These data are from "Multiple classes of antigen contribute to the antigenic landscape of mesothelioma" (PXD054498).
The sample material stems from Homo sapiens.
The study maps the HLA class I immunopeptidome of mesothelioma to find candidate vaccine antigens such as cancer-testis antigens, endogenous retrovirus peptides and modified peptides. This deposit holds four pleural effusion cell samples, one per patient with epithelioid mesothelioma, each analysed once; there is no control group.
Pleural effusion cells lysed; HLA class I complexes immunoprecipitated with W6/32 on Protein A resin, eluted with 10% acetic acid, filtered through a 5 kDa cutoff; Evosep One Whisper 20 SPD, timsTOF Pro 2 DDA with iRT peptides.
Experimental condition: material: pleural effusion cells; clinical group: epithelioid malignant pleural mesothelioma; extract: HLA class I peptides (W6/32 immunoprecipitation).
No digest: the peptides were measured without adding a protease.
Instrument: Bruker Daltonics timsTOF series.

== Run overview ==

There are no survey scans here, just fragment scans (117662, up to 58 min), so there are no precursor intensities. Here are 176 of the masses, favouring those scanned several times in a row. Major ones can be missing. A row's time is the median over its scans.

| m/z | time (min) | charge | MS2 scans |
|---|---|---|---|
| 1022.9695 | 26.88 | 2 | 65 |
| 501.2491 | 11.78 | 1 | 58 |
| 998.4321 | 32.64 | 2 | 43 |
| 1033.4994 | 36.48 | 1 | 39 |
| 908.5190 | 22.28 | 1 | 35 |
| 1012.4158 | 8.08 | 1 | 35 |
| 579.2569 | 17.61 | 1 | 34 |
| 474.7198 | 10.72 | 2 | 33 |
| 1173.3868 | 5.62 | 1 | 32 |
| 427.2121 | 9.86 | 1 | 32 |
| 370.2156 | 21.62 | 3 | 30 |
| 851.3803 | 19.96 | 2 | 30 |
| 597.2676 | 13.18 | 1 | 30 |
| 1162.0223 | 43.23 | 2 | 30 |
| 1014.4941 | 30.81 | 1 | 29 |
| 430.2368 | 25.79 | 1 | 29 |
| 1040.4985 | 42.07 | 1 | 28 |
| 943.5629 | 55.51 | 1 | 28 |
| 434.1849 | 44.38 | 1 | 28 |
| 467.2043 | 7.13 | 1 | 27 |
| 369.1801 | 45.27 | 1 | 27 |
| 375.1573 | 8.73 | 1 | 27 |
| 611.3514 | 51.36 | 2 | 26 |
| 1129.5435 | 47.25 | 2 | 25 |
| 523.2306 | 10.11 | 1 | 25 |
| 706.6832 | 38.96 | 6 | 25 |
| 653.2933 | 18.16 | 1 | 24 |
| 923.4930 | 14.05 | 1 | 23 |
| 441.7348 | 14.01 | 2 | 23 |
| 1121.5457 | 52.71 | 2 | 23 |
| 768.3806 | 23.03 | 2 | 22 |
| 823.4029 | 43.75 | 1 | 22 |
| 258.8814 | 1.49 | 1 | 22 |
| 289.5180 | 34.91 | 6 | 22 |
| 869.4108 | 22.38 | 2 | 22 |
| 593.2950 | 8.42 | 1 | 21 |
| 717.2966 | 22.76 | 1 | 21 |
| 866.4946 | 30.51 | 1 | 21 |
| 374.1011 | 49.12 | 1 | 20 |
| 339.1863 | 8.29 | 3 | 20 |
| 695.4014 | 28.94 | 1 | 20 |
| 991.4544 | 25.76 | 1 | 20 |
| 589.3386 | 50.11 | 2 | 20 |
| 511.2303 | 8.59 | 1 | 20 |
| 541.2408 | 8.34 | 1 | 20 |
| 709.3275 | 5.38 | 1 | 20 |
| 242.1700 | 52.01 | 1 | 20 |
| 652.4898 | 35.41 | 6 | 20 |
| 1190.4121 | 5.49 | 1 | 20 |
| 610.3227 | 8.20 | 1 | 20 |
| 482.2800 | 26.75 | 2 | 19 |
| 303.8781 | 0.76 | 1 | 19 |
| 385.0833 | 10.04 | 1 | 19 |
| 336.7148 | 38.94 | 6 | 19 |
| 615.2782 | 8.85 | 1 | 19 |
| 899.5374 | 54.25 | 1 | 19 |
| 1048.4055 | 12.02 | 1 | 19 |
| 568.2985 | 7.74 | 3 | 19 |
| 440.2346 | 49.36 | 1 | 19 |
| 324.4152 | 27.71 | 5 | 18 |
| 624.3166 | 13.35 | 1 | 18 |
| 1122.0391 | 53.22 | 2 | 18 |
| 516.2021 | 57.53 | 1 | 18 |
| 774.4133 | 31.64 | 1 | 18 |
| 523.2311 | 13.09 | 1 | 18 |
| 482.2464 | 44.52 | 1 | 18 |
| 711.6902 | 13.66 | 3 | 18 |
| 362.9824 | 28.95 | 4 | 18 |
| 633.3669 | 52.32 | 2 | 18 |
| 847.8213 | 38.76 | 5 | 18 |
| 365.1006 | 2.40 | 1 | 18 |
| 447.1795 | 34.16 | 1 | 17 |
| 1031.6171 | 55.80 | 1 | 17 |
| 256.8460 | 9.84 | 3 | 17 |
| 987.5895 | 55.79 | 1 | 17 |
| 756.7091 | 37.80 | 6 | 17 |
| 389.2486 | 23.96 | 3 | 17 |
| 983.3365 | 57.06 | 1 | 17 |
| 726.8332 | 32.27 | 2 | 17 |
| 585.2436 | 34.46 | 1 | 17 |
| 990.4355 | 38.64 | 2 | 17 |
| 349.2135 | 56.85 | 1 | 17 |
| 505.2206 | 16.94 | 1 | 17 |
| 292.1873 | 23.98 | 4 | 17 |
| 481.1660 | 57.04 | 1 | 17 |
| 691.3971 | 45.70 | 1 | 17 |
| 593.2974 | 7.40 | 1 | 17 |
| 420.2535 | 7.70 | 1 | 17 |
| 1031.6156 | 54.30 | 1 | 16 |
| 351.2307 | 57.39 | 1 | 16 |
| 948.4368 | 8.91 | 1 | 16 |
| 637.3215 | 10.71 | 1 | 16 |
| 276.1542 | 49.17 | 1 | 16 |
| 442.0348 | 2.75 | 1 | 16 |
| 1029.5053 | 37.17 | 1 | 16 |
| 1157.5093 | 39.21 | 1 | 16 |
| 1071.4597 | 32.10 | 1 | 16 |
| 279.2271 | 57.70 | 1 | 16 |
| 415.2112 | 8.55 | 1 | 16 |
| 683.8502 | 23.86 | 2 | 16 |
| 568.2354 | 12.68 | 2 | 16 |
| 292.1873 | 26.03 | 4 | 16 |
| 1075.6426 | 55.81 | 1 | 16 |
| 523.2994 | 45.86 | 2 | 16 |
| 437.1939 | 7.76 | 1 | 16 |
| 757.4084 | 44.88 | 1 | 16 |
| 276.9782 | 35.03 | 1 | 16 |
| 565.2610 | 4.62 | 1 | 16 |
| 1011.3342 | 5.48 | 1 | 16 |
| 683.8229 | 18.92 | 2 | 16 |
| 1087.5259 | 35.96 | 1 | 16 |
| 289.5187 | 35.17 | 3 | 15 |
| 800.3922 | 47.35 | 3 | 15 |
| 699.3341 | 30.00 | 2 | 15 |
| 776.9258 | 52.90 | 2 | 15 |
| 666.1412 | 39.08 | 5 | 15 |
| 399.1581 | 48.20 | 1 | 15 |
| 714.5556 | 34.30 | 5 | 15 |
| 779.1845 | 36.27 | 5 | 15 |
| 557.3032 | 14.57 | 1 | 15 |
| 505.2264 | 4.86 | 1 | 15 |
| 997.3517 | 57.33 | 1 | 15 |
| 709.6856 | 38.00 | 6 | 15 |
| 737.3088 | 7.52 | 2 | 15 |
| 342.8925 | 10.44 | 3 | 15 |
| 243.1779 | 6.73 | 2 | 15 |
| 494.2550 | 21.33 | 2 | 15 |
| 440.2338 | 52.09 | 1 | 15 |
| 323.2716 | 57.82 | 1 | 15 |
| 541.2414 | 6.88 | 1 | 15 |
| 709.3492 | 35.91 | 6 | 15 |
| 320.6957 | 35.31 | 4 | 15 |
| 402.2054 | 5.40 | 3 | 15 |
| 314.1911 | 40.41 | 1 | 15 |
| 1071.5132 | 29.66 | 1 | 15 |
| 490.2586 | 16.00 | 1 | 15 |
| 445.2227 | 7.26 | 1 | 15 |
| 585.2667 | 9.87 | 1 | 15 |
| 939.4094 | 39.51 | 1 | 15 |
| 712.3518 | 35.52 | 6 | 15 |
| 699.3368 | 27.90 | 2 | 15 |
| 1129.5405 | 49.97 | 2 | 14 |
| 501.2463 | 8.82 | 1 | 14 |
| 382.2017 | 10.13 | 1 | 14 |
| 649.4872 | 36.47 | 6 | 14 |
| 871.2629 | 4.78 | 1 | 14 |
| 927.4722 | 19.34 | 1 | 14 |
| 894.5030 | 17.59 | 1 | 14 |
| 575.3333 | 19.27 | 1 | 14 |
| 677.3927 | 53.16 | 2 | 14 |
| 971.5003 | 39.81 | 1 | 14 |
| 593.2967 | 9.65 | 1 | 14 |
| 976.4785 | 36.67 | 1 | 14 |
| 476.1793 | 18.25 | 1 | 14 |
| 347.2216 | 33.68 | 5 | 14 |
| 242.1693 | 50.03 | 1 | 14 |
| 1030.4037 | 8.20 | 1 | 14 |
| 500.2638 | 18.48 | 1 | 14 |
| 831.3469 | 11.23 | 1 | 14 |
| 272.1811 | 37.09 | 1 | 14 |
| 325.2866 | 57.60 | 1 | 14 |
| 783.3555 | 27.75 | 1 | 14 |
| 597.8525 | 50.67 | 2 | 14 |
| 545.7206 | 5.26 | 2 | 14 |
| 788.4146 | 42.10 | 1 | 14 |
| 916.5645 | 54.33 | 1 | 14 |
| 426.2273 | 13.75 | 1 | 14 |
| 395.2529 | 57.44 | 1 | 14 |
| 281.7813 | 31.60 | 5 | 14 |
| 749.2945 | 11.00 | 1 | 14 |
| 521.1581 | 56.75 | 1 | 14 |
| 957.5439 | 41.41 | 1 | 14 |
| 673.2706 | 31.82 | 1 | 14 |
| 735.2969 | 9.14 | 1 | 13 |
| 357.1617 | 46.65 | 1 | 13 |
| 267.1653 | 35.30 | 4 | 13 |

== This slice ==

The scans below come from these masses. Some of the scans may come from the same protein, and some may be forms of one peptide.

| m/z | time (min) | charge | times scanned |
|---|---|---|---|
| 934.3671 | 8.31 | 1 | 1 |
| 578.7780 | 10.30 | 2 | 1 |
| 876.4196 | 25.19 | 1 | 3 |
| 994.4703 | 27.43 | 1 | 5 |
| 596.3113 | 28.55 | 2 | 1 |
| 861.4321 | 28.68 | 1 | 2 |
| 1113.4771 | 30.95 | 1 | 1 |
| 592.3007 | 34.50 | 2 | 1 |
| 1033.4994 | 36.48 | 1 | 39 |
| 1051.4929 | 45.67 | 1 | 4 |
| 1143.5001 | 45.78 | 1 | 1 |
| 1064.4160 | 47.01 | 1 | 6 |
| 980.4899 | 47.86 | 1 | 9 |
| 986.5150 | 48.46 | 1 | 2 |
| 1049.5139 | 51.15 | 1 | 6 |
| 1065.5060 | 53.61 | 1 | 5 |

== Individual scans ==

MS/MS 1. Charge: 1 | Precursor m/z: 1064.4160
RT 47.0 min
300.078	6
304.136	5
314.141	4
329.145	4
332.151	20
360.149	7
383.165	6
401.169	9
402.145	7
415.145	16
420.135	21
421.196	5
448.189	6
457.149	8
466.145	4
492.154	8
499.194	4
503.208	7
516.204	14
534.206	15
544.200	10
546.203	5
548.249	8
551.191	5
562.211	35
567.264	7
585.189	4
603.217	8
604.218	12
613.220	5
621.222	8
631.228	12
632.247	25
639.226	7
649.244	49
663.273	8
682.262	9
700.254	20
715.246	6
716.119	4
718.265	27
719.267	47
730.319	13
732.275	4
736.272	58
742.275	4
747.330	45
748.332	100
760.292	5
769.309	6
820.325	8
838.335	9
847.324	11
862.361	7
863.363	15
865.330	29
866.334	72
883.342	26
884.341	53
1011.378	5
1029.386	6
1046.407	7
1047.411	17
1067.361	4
Candidate: DSDPFSSFY
Assignment confidence: firm
Runners-up: nothing close
Protein: 26S proteasome non-ATPase regulatory subunit 5 (PSMD5, Q16401)
Fragment annotation:
mz,ion
736.272,b7
649.244,b6
747.330,y6
562.211,b5
865.330,b8-H2O
718.265,b7-H2O
883.342,b8
415.145,b4
631.228,b6-H2O
544.200,b5-H2O
1046.407,parent-H2O
503.208,y4
862.361,y7
360.149,internal-DPF
329.145,y2

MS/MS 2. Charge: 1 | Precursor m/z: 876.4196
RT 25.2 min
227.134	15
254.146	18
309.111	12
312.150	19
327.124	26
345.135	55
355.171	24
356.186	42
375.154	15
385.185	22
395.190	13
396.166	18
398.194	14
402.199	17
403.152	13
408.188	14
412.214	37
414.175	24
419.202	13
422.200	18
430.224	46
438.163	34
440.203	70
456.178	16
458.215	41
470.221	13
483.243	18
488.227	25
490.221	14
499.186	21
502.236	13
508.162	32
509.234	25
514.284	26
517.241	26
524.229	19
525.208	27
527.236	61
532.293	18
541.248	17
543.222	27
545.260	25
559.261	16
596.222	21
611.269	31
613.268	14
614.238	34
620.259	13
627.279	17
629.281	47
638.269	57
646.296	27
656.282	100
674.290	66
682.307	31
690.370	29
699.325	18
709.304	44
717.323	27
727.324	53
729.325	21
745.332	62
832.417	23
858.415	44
Candidate: GEGTLSEAL
Assignment confidence: firm
Runners-up: nothing close
Protein: Transcription factor p65 (RELA, Q04206)
Fragment annotation:
mz,ion
656.282,b7-H2O
440.203,b5-H2O
674.290,b7
745.332,b8
527.236,b6-H2O
345.135,b4
727.324,b8-H2O
430.224,a5
858.415,parent-H2O
458.215,b5
690.370,y7
646.296,a7
717.323,a8
327.124,b4-H2O
514.284,y5-H2O
545.260,b6
532.293,y5
419.202,y4

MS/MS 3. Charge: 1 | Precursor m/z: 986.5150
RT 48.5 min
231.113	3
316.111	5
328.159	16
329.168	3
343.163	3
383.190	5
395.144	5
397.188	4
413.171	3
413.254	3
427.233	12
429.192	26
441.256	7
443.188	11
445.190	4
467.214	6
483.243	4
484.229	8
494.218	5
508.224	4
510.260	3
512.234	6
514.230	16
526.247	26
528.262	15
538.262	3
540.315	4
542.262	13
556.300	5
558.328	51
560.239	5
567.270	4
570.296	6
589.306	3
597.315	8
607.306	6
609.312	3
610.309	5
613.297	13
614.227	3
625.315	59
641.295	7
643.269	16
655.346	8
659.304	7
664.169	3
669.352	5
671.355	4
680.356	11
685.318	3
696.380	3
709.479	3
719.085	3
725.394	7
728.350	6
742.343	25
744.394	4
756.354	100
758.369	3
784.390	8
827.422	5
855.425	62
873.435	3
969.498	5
Candidate: IEADPVMVL
Assignment confidence: firm
Runners-up: nothing close
Protein: Protein SCAI (SCAI, Q8N9R8)
Fragment annotation:
mz,ion
756.354,b7
855.425,b8
625.315,b6
558.328,y5
429.192,b4
526.247,b5
427.233,internal-PVMV
443.188,internal-DPVM
655.346,y6-H2O
597.315,a6
728.350,a7
607.306,b6-H2O
827.422,a8
316.111,internal-EAD
383.190,internal-ADPV
969.498,parent-NH3
744.394,y7
231.113,internal-VM
873.435,y8

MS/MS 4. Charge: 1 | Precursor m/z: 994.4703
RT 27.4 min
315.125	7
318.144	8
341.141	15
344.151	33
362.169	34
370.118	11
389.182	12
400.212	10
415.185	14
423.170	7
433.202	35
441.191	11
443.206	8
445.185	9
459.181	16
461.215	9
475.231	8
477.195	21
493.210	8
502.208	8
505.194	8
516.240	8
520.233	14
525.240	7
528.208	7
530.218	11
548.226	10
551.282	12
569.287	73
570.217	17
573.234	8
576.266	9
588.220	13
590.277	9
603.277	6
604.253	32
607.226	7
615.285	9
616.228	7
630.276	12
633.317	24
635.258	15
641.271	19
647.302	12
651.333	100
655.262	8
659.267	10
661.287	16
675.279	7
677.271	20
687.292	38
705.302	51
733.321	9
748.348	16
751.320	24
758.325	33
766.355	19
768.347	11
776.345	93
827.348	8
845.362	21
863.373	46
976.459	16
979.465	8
Candidate: VEDPYTASL
Assignment confidence: firm
Runners-up: nothing close
Protein: Rho guanine nucleotide exchange factor 18 (ARHGEF18, Q6ZSZ5)
Fragment annotation:
mz,ion
651.333,y6
776.345,b7
705.302,b6
863.373,b8
687.292,b6-H2O
433.202,internal-PYTA
362.169,internal-PYT
344.151,b3
758.325,b7-H2O
604.253,b5
633.317,y6-H2O
845.362,b8-H2O
477.195,internal-DPYT
766.355,y7
748.348,y7-H2O
976.459,parent-H2O
520.233,internal-PYTAS
441.191,b4
576.266,a5
505.194,internal-EDPY
423.170,b4-H2O

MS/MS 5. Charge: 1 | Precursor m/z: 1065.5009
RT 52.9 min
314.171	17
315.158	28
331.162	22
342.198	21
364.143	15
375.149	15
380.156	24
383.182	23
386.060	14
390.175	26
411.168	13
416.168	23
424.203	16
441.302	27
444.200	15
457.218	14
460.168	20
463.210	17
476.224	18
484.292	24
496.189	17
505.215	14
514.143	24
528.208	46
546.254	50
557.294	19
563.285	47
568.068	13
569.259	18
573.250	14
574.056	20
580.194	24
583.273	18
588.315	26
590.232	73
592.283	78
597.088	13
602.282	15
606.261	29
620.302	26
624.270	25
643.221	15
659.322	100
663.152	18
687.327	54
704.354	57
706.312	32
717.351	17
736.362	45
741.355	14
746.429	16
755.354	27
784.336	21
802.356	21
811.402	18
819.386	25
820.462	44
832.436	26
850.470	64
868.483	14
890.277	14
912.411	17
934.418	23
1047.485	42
Candidate: FESNLLDDL
Assignment confidence: firm
Runners-up: nothing close
Protein: 26S proteasome non-ATPase regulatory subunit 5 (PSMD5, Q16401)
Fragment annotation:
mz,ion
704.354,b6
687.327,b6-NH3
1047.485,parent-H2O
588.315,y5
819.386,b7
934.418,b8
802.356,b7-NH3
460.168,b4-H2O
364.143,b3
573.250,b5-H2O
457.218,y4-H2O

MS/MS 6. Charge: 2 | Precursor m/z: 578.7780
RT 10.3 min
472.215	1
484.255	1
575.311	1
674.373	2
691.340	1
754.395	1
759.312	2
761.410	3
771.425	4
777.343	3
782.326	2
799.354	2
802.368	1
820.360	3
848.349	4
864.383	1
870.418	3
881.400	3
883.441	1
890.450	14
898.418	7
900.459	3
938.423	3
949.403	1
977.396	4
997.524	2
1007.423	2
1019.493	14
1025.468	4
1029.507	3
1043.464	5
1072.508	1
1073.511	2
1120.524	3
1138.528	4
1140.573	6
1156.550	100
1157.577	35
Candidate: HEESVREASL
Assignment confidence: firm
Runners-up: nothing close
Protein: Putative rhophilin-2-like protein RHPN2P1 (RHPN2P1, A8MT19) (or a close relative)
Fragment annotation:
mz,ion
1156.550,parent
890.450,y8
1019.493,y9
761.410,y7
938.423,b8
674.373,y6
575.311,y5

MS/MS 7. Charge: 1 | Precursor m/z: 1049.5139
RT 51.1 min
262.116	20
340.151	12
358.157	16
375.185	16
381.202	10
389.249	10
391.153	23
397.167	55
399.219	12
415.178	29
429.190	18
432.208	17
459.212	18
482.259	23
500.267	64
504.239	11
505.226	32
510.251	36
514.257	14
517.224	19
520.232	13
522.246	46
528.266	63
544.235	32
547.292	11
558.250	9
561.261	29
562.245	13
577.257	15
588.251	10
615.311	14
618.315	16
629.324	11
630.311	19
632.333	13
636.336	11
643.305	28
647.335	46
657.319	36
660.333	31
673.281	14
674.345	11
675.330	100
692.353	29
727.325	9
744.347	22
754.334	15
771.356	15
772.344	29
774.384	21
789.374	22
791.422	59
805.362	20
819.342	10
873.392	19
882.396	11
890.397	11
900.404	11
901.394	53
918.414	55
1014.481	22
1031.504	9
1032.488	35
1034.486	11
Candidate: EEVGLFNEL
Assignment confidence: firm
Runners-up: nothing close
Protein: Cyclic AMP-dependent transcription factor ATF-2 (ATF2, P15336) (or a close relative)
Fragment annotation:
mz,ion
675.330,b6
500.267,a5
528.266,b5
791.422,y7
918.414,b8
397.167,b4-H2O
901.394,b8-NH3
647.335,a6
522.246,y4
510.251,b5-H2O
657.319,b6-H2O
1032.488,parent-NH3
505.226,y4-NH3
415.178,b4
772.344,b7-NH3
692.353,y6
391.153,internal-FNE
789.374,b7
262.116,internal-FN
358.157,b3
375.185,y3
618.315,y5-NH3
771.356,b7-H2O
399.219,internal-EVGL
900.404,b8-H2O
674.345,y6-H2O
504.239,y4-H2O
1031.504,parent-H2O

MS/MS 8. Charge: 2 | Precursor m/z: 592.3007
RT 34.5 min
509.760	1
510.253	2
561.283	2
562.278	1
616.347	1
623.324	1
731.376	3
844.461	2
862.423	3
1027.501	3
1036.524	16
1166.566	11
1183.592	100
Candidate: RQFEGLMRF
Assignment confidence: good
Runners-up: nothing close
Protein: Two pore channel protein 1 (TPCN1, Q9ULQ1)
Fragment annotation:
mz,ion
1183.592,parent
1027.501,y8
731.376,b6
862.423,b7
561.283,b4
509.760,b8²⁺
623.324,y5
562.278,b4 iso1

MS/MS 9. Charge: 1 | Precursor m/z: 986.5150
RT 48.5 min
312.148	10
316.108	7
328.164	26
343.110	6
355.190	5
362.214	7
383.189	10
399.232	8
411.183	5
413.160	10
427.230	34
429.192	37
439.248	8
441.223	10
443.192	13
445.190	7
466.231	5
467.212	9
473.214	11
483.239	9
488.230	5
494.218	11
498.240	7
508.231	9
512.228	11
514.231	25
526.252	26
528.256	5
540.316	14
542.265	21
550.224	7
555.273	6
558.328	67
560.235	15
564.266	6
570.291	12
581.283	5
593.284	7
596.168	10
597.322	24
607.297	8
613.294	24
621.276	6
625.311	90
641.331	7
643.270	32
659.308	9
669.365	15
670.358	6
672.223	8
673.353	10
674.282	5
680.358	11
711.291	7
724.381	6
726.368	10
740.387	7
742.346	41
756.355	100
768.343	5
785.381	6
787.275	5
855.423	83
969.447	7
The same precursor as scan 3 and at about the same time. Shared peaks include scan 3's b4, b5, b6, b7, b8 and y5.
Candidate: IEADPVMVL
Assignment confidence: firm
Runners-up: nothing close
Protein: Protein SCAI (SCAI, Q8N9R8)
Fragment annotation:
mz,ion
756.355,b7
625.311,b6
855.423,b8
558.328,y5
429.192,b4
427.230,internal-PVMV
526.252,b5
328.164,internal-PVM
597.322,a6
443.192,internal-DPVM
383.189,internal-ADPV
413.160,internal-EADP
673.353,y6
726.368,y7-H2O
312.148,internal-DPV
508.231,b5-H2O
607.297,b6-H2O
362.214,y3
316.108,internal-EAD
411.183,b4-H2O

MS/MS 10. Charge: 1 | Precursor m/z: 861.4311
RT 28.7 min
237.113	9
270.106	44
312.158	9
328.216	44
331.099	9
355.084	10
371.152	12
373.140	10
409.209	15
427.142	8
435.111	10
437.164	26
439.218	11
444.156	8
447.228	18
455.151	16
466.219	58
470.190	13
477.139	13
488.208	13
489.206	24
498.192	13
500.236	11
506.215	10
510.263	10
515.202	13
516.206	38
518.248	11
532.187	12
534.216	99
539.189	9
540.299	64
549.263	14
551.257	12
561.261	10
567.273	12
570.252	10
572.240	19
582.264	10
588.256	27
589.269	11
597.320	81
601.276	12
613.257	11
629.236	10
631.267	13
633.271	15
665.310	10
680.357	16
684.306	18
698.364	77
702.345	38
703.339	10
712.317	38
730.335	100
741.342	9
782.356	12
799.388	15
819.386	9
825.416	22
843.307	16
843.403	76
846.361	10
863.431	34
Candidate: YTGPDPVL
Assignment confidence: firm
Runners-up: nothing close
Protein: Cadherin-11 (CDH11, P55287)
Fragment annotation:
mz,ion
730.335,b7
534.216,b5
597.320,y6
698.364,y7
540.299,y5
270.106,internal-GPD
702.345,a7
516.206,b5-H2O
680.357,y7-H2O
409.209,internal-PDPV
631.267,b6
371.152,internal-TGPD
613.257,b6-H2O
506.215,a5
703.339,a7 iso1
312.158,internal-DPV

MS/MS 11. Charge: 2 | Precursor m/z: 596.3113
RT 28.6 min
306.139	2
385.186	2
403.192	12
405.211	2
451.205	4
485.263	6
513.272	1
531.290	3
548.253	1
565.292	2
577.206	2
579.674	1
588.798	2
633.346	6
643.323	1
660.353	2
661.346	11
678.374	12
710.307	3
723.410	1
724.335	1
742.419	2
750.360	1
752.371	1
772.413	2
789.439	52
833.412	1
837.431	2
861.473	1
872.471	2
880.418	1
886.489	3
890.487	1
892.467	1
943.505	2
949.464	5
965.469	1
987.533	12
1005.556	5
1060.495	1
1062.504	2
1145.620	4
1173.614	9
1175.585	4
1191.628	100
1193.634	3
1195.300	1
Candidate: RMYPLKPTW
Assignment confidence: firm
Runners-up: nothing close
Protein: Sodium/potassium-transporting ATPase subunit alpha-1 (ATP1A1, P05023)
Fragment annotation:
mz,ion
1191.628,parent
789.439,b6
403.192,y3
987.533,b8
661.346,b5
485.263,b8-H2O²⁺
633.346,a5
451.205,b3
886.489,b7
531.290,y4
772.413,b6-NH3
385.186,y3-H2O
306.139,y2
723.410,y6-H2O
548.253,b4
513.272,y4-H2O
643.323,b5-H2O

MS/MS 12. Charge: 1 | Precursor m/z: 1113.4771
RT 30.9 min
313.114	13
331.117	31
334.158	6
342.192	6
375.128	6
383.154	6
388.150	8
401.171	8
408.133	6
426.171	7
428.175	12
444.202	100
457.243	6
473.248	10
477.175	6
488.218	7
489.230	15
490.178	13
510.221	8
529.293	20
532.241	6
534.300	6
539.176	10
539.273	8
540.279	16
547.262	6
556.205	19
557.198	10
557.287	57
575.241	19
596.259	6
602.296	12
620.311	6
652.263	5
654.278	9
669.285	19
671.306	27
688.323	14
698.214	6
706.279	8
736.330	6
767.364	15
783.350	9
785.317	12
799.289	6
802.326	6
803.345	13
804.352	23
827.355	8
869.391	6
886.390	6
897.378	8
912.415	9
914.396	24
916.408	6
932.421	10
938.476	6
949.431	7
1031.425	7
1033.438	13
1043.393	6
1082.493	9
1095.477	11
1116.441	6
Candidate: SENLMVEEY
Assignment confidence: firm
Runners-up: nothing close
Protein: Toll-like receptor 2 (TLR2, O60603)
Fragment annotation:
mz,ion
444.202,b4
331.117,b3
914.396,b8-H2O
575.241,b5
803.345,b7
783.350,y6
897.378,y7
652.263,y5-H2O
Further peaks fit a co-eluting peptide: NSELIMDQY, charge 1, m/z 1112.48; its peaks: y4 556.205, b5 557.287, y5 669.285, b6 688.323

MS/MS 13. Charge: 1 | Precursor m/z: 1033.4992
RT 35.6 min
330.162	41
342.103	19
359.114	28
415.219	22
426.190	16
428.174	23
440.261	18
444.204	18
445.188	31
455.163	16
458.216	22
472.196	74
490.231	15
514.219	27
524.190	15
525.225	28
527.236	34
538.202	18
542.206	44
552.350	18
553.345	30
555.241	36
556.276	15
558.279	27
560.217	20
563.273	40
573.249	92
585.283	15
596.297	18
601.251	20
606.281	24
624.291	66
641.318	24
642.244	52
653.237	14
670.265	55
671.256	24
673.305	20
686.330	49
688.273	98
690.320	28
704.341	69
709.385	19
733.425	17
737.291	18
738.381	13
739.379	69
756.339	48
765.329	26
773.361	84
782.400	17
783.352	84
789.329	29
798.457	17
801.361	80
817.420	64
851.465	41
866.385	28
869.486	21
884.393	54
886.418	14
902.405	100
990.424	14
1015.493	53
Candidate: SELQDDLTL
Assignment confidence: firm
Runners-up: nothing close
Protein: Rho GTPase-activating protein 1 (ARHGAP1, Q07960)
Fragment annotation:
mz,ion
902.405,b8
688.273,b6
573.249,b5
783.352,b7-H2O
773.361,a7
801.361,b7
472.196,internal-LQDD
704.341,y6
817.420,y7
670.265,b6-H2O
884.393,b8-H2O
1015.493,parent-H2O
686.330,y6-H2O
330.162,b3
555.241,b5-H2O
445.188,internal-DDLT
359.114,internal-QDD
558.279,y5-H2O
671.256,b6-NH3
458.216,b4

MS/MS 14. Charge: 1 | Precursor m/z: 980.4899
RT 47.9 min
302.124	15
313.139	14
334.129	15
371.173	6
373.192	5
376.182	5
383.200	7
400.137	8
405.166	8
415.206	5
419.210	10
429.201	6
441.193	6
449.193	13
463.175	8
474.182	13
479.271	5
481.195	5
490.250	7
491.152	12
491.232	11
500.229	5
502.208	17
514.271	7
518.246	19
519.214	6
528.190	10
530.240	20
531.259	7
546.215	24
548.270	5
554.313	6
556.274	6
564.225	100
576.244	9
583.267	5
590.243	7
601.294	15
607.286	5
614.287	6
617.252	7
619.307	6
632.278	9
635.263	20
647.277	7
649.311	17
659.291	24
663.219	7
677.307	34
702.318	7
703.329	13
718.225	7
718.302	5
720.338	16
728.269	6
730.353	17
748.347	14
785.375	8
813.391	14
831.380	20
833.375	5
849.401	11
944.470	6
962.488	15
Candidate: TEAFDIATL
Assignment confidence: firm
Runners-up: nothing close
Protein: Cadherin-11 (CDH11, P55287) (or a close relative)
Fragment annotation:
mz,ion
564.225,b5
677.307,b6
546.215,b5-H2O
659.291,b6-H2O
831.380,b8-H2O
649.311,a6
730.353,b7-H2O
302.124,b3
962.488,parent-H2O
748.347,b7
449.193,b4
849.401,b8
463.175,internal-EAFD
514.271,y5-H2O
376.182,internal-FDI

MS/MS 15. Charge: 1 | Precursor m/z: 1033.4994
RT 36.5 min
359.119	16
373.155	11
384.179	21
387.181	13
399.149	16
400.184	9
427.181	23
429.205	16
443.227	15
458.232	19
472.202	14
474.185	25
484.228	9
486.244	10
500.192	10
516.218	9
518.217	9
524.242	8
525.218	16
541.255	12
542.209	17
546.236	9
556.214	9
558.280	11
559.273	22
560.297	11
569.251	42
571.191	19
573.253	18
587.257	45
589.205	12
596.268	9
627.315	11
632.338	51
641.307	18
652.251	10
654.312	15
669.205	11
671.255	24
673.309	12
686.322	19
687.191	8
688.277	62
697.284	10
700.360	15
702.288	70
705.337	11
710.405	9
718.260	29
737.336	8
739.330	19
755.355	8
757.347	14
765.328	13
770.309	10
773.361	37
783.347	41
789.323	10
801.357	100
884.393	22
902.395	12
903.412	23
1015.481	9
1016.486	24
Same precursor as scan 13. The peaks in common include that scan's b5, b6, b7 and b8.
Candidate: SELQDDLTL
Assignment confidence: good
Runners-up: nothing close
Protein: Rho GTPase-activating protein 1 (ARHGAP1, Q07960)
Fragment annotation:
mz,ion
801.357,b7
688.277,b6
783.347,b7-H2O
773.361,a7
671.255,b6-NH3
1016.486,parent-NH3
884.393,b8-H2O
686.322,y6-H2O
458.232,b4
573.253,b5
359.119,internal-QDD
472.202,internal-LQDD
902.395,b8
558.280,y5-H2O
1015.481,parent-H2O
556.214,b5-NH3

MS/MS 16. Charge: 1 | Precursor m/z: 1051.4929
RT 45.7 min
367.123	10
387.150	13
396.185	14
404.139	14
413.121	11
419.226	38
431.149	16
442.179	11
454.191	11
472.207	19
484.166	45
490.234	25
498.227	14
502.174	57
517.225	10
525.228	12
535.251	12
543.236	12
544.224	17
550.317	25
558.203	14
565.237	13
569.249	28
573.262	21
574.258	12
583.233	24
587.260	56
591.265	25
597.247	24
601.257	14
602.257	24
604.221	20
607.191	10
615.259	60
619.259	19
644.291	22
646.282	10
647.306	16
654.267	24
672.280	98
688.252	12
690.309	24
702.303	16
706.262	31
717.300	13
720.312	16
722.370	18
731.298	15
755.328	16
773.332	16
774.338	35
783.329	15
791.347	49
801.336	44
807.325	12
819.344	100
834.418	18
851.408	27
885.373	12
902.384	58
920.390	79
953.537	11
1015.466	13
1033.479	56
Candidate: AEEGDLGFTL
Assignment confidence: firm
Runners-up: nothing close
Protein: Putative rhophilin-2-like protein RHPN2P1 (RHPN2P1, A8MT19) (or a close relative)
Fragment annotation:
mz,ion
819.344,b8
672.280,b7
920.390,b9
615.259,b6
902.384,b9-H2O
502.174,b5
587.260,a6
1033.479,parent-H2O
791.347,a8
484.166,b5-H2O
801.336,b8-H2O
419.226,y4-H2O
851.408,y8
550.317,y5
654.267,b7-H2O
597.247,b6-H2O
644.291,a7
722.370,y7
387.150,b4

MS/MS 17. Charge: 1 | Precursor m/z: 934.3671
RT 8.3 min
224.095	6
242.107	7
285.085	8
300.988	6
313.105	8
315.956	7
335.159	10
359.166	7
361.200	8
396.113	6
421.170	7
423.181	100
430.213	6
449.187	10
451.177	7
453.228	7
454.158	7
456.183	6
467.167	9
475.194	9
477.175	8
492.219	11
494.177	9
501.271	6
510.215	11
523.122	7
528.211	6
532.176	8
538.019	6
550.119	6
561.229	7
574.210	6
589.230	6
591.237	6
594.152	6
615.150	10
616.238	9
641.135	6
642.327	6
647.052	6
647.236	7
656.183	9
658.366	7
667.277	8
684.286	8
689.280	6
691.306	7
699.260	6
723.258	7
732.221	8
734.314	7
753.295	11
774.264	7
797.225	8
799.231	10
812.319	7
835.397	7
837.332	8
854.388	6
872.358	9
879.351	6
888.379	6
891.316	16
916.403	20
Candidate: YSSSSPGSY
Assignment confidence: firm
Runners-up: nothing close
Protein: Single-stranded DNA-binding protein 4 (SSBP4, Q9BWG4)
Fragment annotation:
mz,ion
423.181,y4
916.403,parent-H2O
492.219,y5-H2O
510.215,y5
753.295,b8
494.177,b5-H2O
684.286,y7
591.237,b6-H2O

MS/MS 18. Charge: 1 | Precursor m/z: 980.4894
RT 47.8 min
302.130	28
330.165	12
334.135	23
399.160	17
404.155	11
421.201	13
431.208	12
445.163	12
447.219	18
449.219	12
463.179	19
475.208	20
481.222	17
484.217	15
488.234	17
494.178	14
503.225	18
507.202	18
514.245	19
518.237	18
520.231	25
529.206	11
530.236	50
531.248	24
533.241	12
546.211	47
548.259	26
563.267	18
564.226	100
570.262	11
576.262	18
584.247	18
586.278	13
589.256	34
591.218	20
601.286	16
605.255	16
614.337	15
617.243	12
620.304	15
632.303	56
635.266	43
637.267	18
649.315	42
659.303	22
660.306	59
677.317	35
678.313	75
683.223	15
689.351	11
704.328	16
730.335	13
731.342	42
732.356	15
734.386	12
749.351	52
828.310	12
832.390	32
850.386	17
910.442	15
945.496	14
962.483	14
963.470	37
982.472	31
The same precursor as scan 14 and at about the same time. Shared peaks include that scan's b3, b5 and b6.
Candidate: TEAFDIATL
Assignment confidence: firm
Runners-up: nothing close
Protein: Cadherin-11 (CDH11, P55287) (or a close relative)
Fragment annotation:
mz,ion
564.226,b5
546.211,b5-H2O
649.315,a6
963.470,parent-NH3
677.317,b6
302.130,b3
334.135,internal-AFD
659.303,b6-H2O
463.179,internal-EAFD
447.219,internal-AFDI
962.483,parent-H2O
730.335,b7-H2O
431.208,b4-H2O
449.219,b4

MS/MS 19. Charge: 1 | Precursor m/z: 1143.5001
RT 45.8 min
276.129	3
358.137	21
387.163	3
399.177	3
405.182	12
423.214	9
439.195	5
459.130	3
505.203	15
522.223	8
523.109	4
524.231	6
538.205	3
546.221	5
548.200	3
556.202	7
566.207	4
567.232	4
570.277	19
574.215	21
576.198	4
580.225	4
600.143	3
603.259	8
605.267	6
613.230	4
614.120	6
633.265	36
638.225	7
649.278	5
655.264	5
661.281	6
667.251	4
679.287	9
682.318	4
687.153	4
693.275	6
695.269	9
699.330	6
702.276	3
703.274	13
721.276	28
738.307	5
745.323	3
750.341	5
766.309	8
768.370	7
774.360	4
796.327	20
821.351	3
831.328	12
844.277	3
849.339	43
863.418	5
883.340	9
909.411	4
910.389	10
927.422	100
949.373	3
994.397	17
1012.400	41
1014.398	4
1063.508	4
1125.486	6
Candidate: SEPMEFQYL
Assignment confidence: firm
Runners-up: nothing close
Protein: Transcription factor p65 (RELA, Q04206)
Fragment annotation:
mz,ion
927.422,y7
849.339,b7
1012.400,b8
633.265,internal-PMEFQ
721.276,b6
358.137,internal-EPM
574.215,b5
796.327,internal-PMEFQY
994.397,b8-H2O
505.203,internal-PMEF
703.274,b6-H2O
831.328,b7-H2O
910.389,y7-NH3
556.202,b5-H2O
699.330,y5
1125.486,parent-H2O
546.221,a5
439.195,internal-FQY
909.411,y7-H2O
276.129,internal-FQ
821.351,a7

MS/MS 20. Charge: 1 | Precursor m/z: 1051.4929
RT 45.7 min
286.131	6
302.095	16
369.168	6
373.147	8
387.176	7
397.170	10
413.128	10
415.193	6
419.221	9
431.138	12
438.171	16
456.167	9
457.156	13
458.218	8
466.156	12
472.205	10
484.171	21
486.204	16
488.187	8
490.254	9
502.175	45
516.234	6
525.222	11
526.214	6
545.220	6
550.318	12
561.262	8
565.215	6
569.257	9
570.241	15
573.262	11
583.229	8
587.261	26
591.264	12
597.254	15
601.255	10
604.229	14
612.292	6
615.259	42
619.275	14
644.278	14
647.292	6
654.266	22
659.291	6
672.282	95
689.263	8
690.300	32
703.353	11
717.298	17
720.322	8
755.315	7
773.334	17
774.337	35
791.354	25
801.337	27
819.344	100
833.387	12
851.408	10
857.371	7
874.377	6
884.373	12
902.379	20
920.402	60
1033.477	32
Same precursor as scan 16 and at about the same time. The peaks in common include scan 16's b5, b6, b7, b8, b9, y5 and y8.
Candidate: AEEGDLGFTL
Assignment confidence: firm
Runners-up: nothing close
Protein: Putative rhophilin-2-like protein RHPN2P1 (RHPN2P1, A8MT19) (or a close relative)
Fragment annotation:
mz,ion
819.344,b8
672.282,b7
920.402,b9
502.175,b5
615.259,b6
1033.477,parent-H2O
801.337,b8-H2O
587.261,a6
791.354,a8
654.266,b7-H2O
484.171,b5-H2O
902.379,b9-H2O
302.095,internal-EGD
597.254,b6-H2O
644.278,a7
550.318,y5
431.138,internal-EEGD
833.387,y8-H2O
851.408,y8
419.221,y4-H2O

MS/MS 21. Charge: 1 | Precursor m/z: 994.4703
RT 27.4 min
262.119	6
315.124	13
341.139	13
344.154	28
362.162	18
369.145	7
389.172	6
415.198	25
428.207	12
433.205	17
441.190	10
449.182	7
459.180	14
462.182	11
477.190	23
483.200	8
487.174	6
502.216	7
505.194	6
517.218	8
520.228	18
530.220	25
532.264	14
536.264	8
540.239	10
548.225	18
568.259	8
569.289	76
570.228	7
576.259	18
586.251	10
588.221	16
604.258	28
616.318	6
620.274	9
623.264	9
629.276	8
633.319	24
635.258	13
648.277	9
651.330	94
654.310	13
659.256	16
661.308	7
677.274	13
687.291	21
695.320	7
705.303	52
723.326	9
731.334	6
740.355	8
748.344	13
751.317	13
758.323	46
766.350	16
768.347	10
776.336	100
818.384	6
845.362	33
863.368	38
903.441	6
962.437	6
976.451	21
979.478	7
Same precursor as scan 4 and at about the same time. The peaks in common include scan 4's b4, b5, b6, b7, b8, y6 and y7.
Candidate: VEDPYTASL
Assignment confidence: firm
Runners-up: nothing close
Protein: Rho guanine nucleotide exchange factor 18 (ARHGEF18, Q6ZSZ5)
Fragment annotation:
mz,ion
776.336,b7
651.330,y6
705.303,b6
758.323,b7-H2O
863.368,b8
845.362,b8-H2O
604.258,b5
344.154,internal-PYT-H2O
633.319,y6-H2O
477.190,internal-DPYT
976.451,parent-H2O
687.291,b6-H2O
362.162,internal-PYT
520.228,internal-PYTAS
576.259,a5
433.205,internal-PYTA
766.350,y7
748.344,y7-H2O
586.251,b5-H2O
441.190,b4
536.264,y5-H2O
505.194,internal-EDPY

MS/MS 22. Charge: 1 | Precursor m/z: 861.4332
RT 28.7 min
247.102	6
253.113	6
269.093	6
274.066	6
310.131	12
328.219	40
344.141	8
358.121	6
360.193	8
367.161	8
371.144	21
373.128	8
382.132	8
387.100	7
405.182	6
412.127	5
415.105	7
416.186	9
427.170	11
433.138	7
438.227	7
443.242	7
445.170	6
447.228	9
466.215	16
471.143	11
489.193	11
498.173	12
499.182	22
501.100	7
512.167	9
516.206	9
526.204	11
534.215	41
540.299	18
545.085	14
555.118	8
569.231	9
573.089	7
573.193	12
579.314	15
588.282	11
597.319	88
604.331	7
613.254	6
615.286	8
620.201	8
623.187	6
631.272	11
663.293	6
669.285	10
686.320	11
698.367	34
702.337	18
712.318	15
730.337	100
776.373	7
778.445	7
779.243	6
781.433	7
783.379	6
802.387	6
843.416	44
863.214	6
The same precursor as scan 10 and at about the same time. Shared peaks include scan 10's b5, b6, b7, y5, y6 and y7.
Candidate: YTGPDPVL
Assignment confidence: firm
Runners-up: nothing close
Protein: Cadherin-11 (CDH11, P55287)
Fragment annotation:
mz,ion
730.337,b7
597.319,y6
843.416,parent-H2O
534.215,b5
328.219,y3
698.367,y7
540.299,y5
702.337,a7
579.314,y6-H2O
712.318,b7-H2O
631.272,b6
516.206,b5-H2O
367.161,internal-GPDP
443.242,y4
613.254,b6-H2O

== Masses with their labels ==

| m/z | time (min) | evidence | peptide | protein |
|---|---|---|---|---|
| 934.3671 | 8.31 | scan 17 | YSSSSPGSY | SSBP4 |
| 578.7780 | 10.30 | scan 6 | HEESVREASL | RHPN2P1 (or a close relative) |
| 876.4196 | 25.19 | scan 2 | GEGTLSEAL | RELA |
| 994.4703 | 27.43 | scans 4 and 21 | VEDPYTASL | ARHGEF18 |
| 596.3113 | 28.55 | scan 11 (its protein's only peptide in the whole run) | RMYPLKPTW | ATP1A1 (rests on one peptide) |
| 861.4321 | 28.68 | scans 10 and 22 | YTGPDPVL | CDH11 |
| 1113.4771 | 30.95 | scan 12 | SENLMVEEY | TLR2 |
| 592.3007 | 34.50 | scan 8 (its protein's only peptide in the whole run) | RQFEGLMRF | TPCN1 (rests on one peptide) |
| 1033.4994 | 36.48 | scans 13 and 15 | SELQDDLTL | ARHGAP1 |
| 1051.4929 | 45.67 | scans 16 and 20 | AEEGDLGFTL | RHPN2P1 (or a close relative) |
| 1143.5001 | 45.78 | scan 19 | SEPMEFQYL | RELA |
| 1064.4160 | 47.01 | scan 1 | DSDPFSSFY | PSMD5 |
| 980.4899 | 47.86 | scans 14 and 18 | TEAFDIATL | CDH11 (or a close relative) |
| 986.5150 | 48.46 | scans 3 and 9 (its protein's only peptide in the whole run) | IEADPVMVL | SCAI (rests on one peptide) |
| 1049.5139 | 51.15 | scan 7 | EEVGLFNEL | ATF2 (or a close relative) |
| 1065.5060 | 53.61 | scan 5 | FESNLLDDL | PSMD5 |

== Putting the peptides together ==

- Scans 1 and 5: 2 peptides of 26S proteasome non-ATPase regulatory subunit 5 (PSMD5, Q16401). These scans cover residues 163-171 and 261-269 of its 504 residues.
- Scans 2 and 19: 2 peptides of Transcription factor p65 (RELA, Q04206). These scans cover residues 281-289 and 432-440 of its 551 residues.
- Scans 6, 16 and 20: 2 peptides of Putative rhophilin-2-like protein RHPN2P1 (RHPN2P1, A8MT19). These scans cover residues 335-344 and 418-427 of its 583 residues. Each could also come from a close relative.
- Scans 10, 14, 18 and 22: 2 peptides of Cadherin-11 (CDH11, P55287). These scans cover residues 66-73 and 673-681 of its 796 residues. 1 of the peptides could also come from a close relative.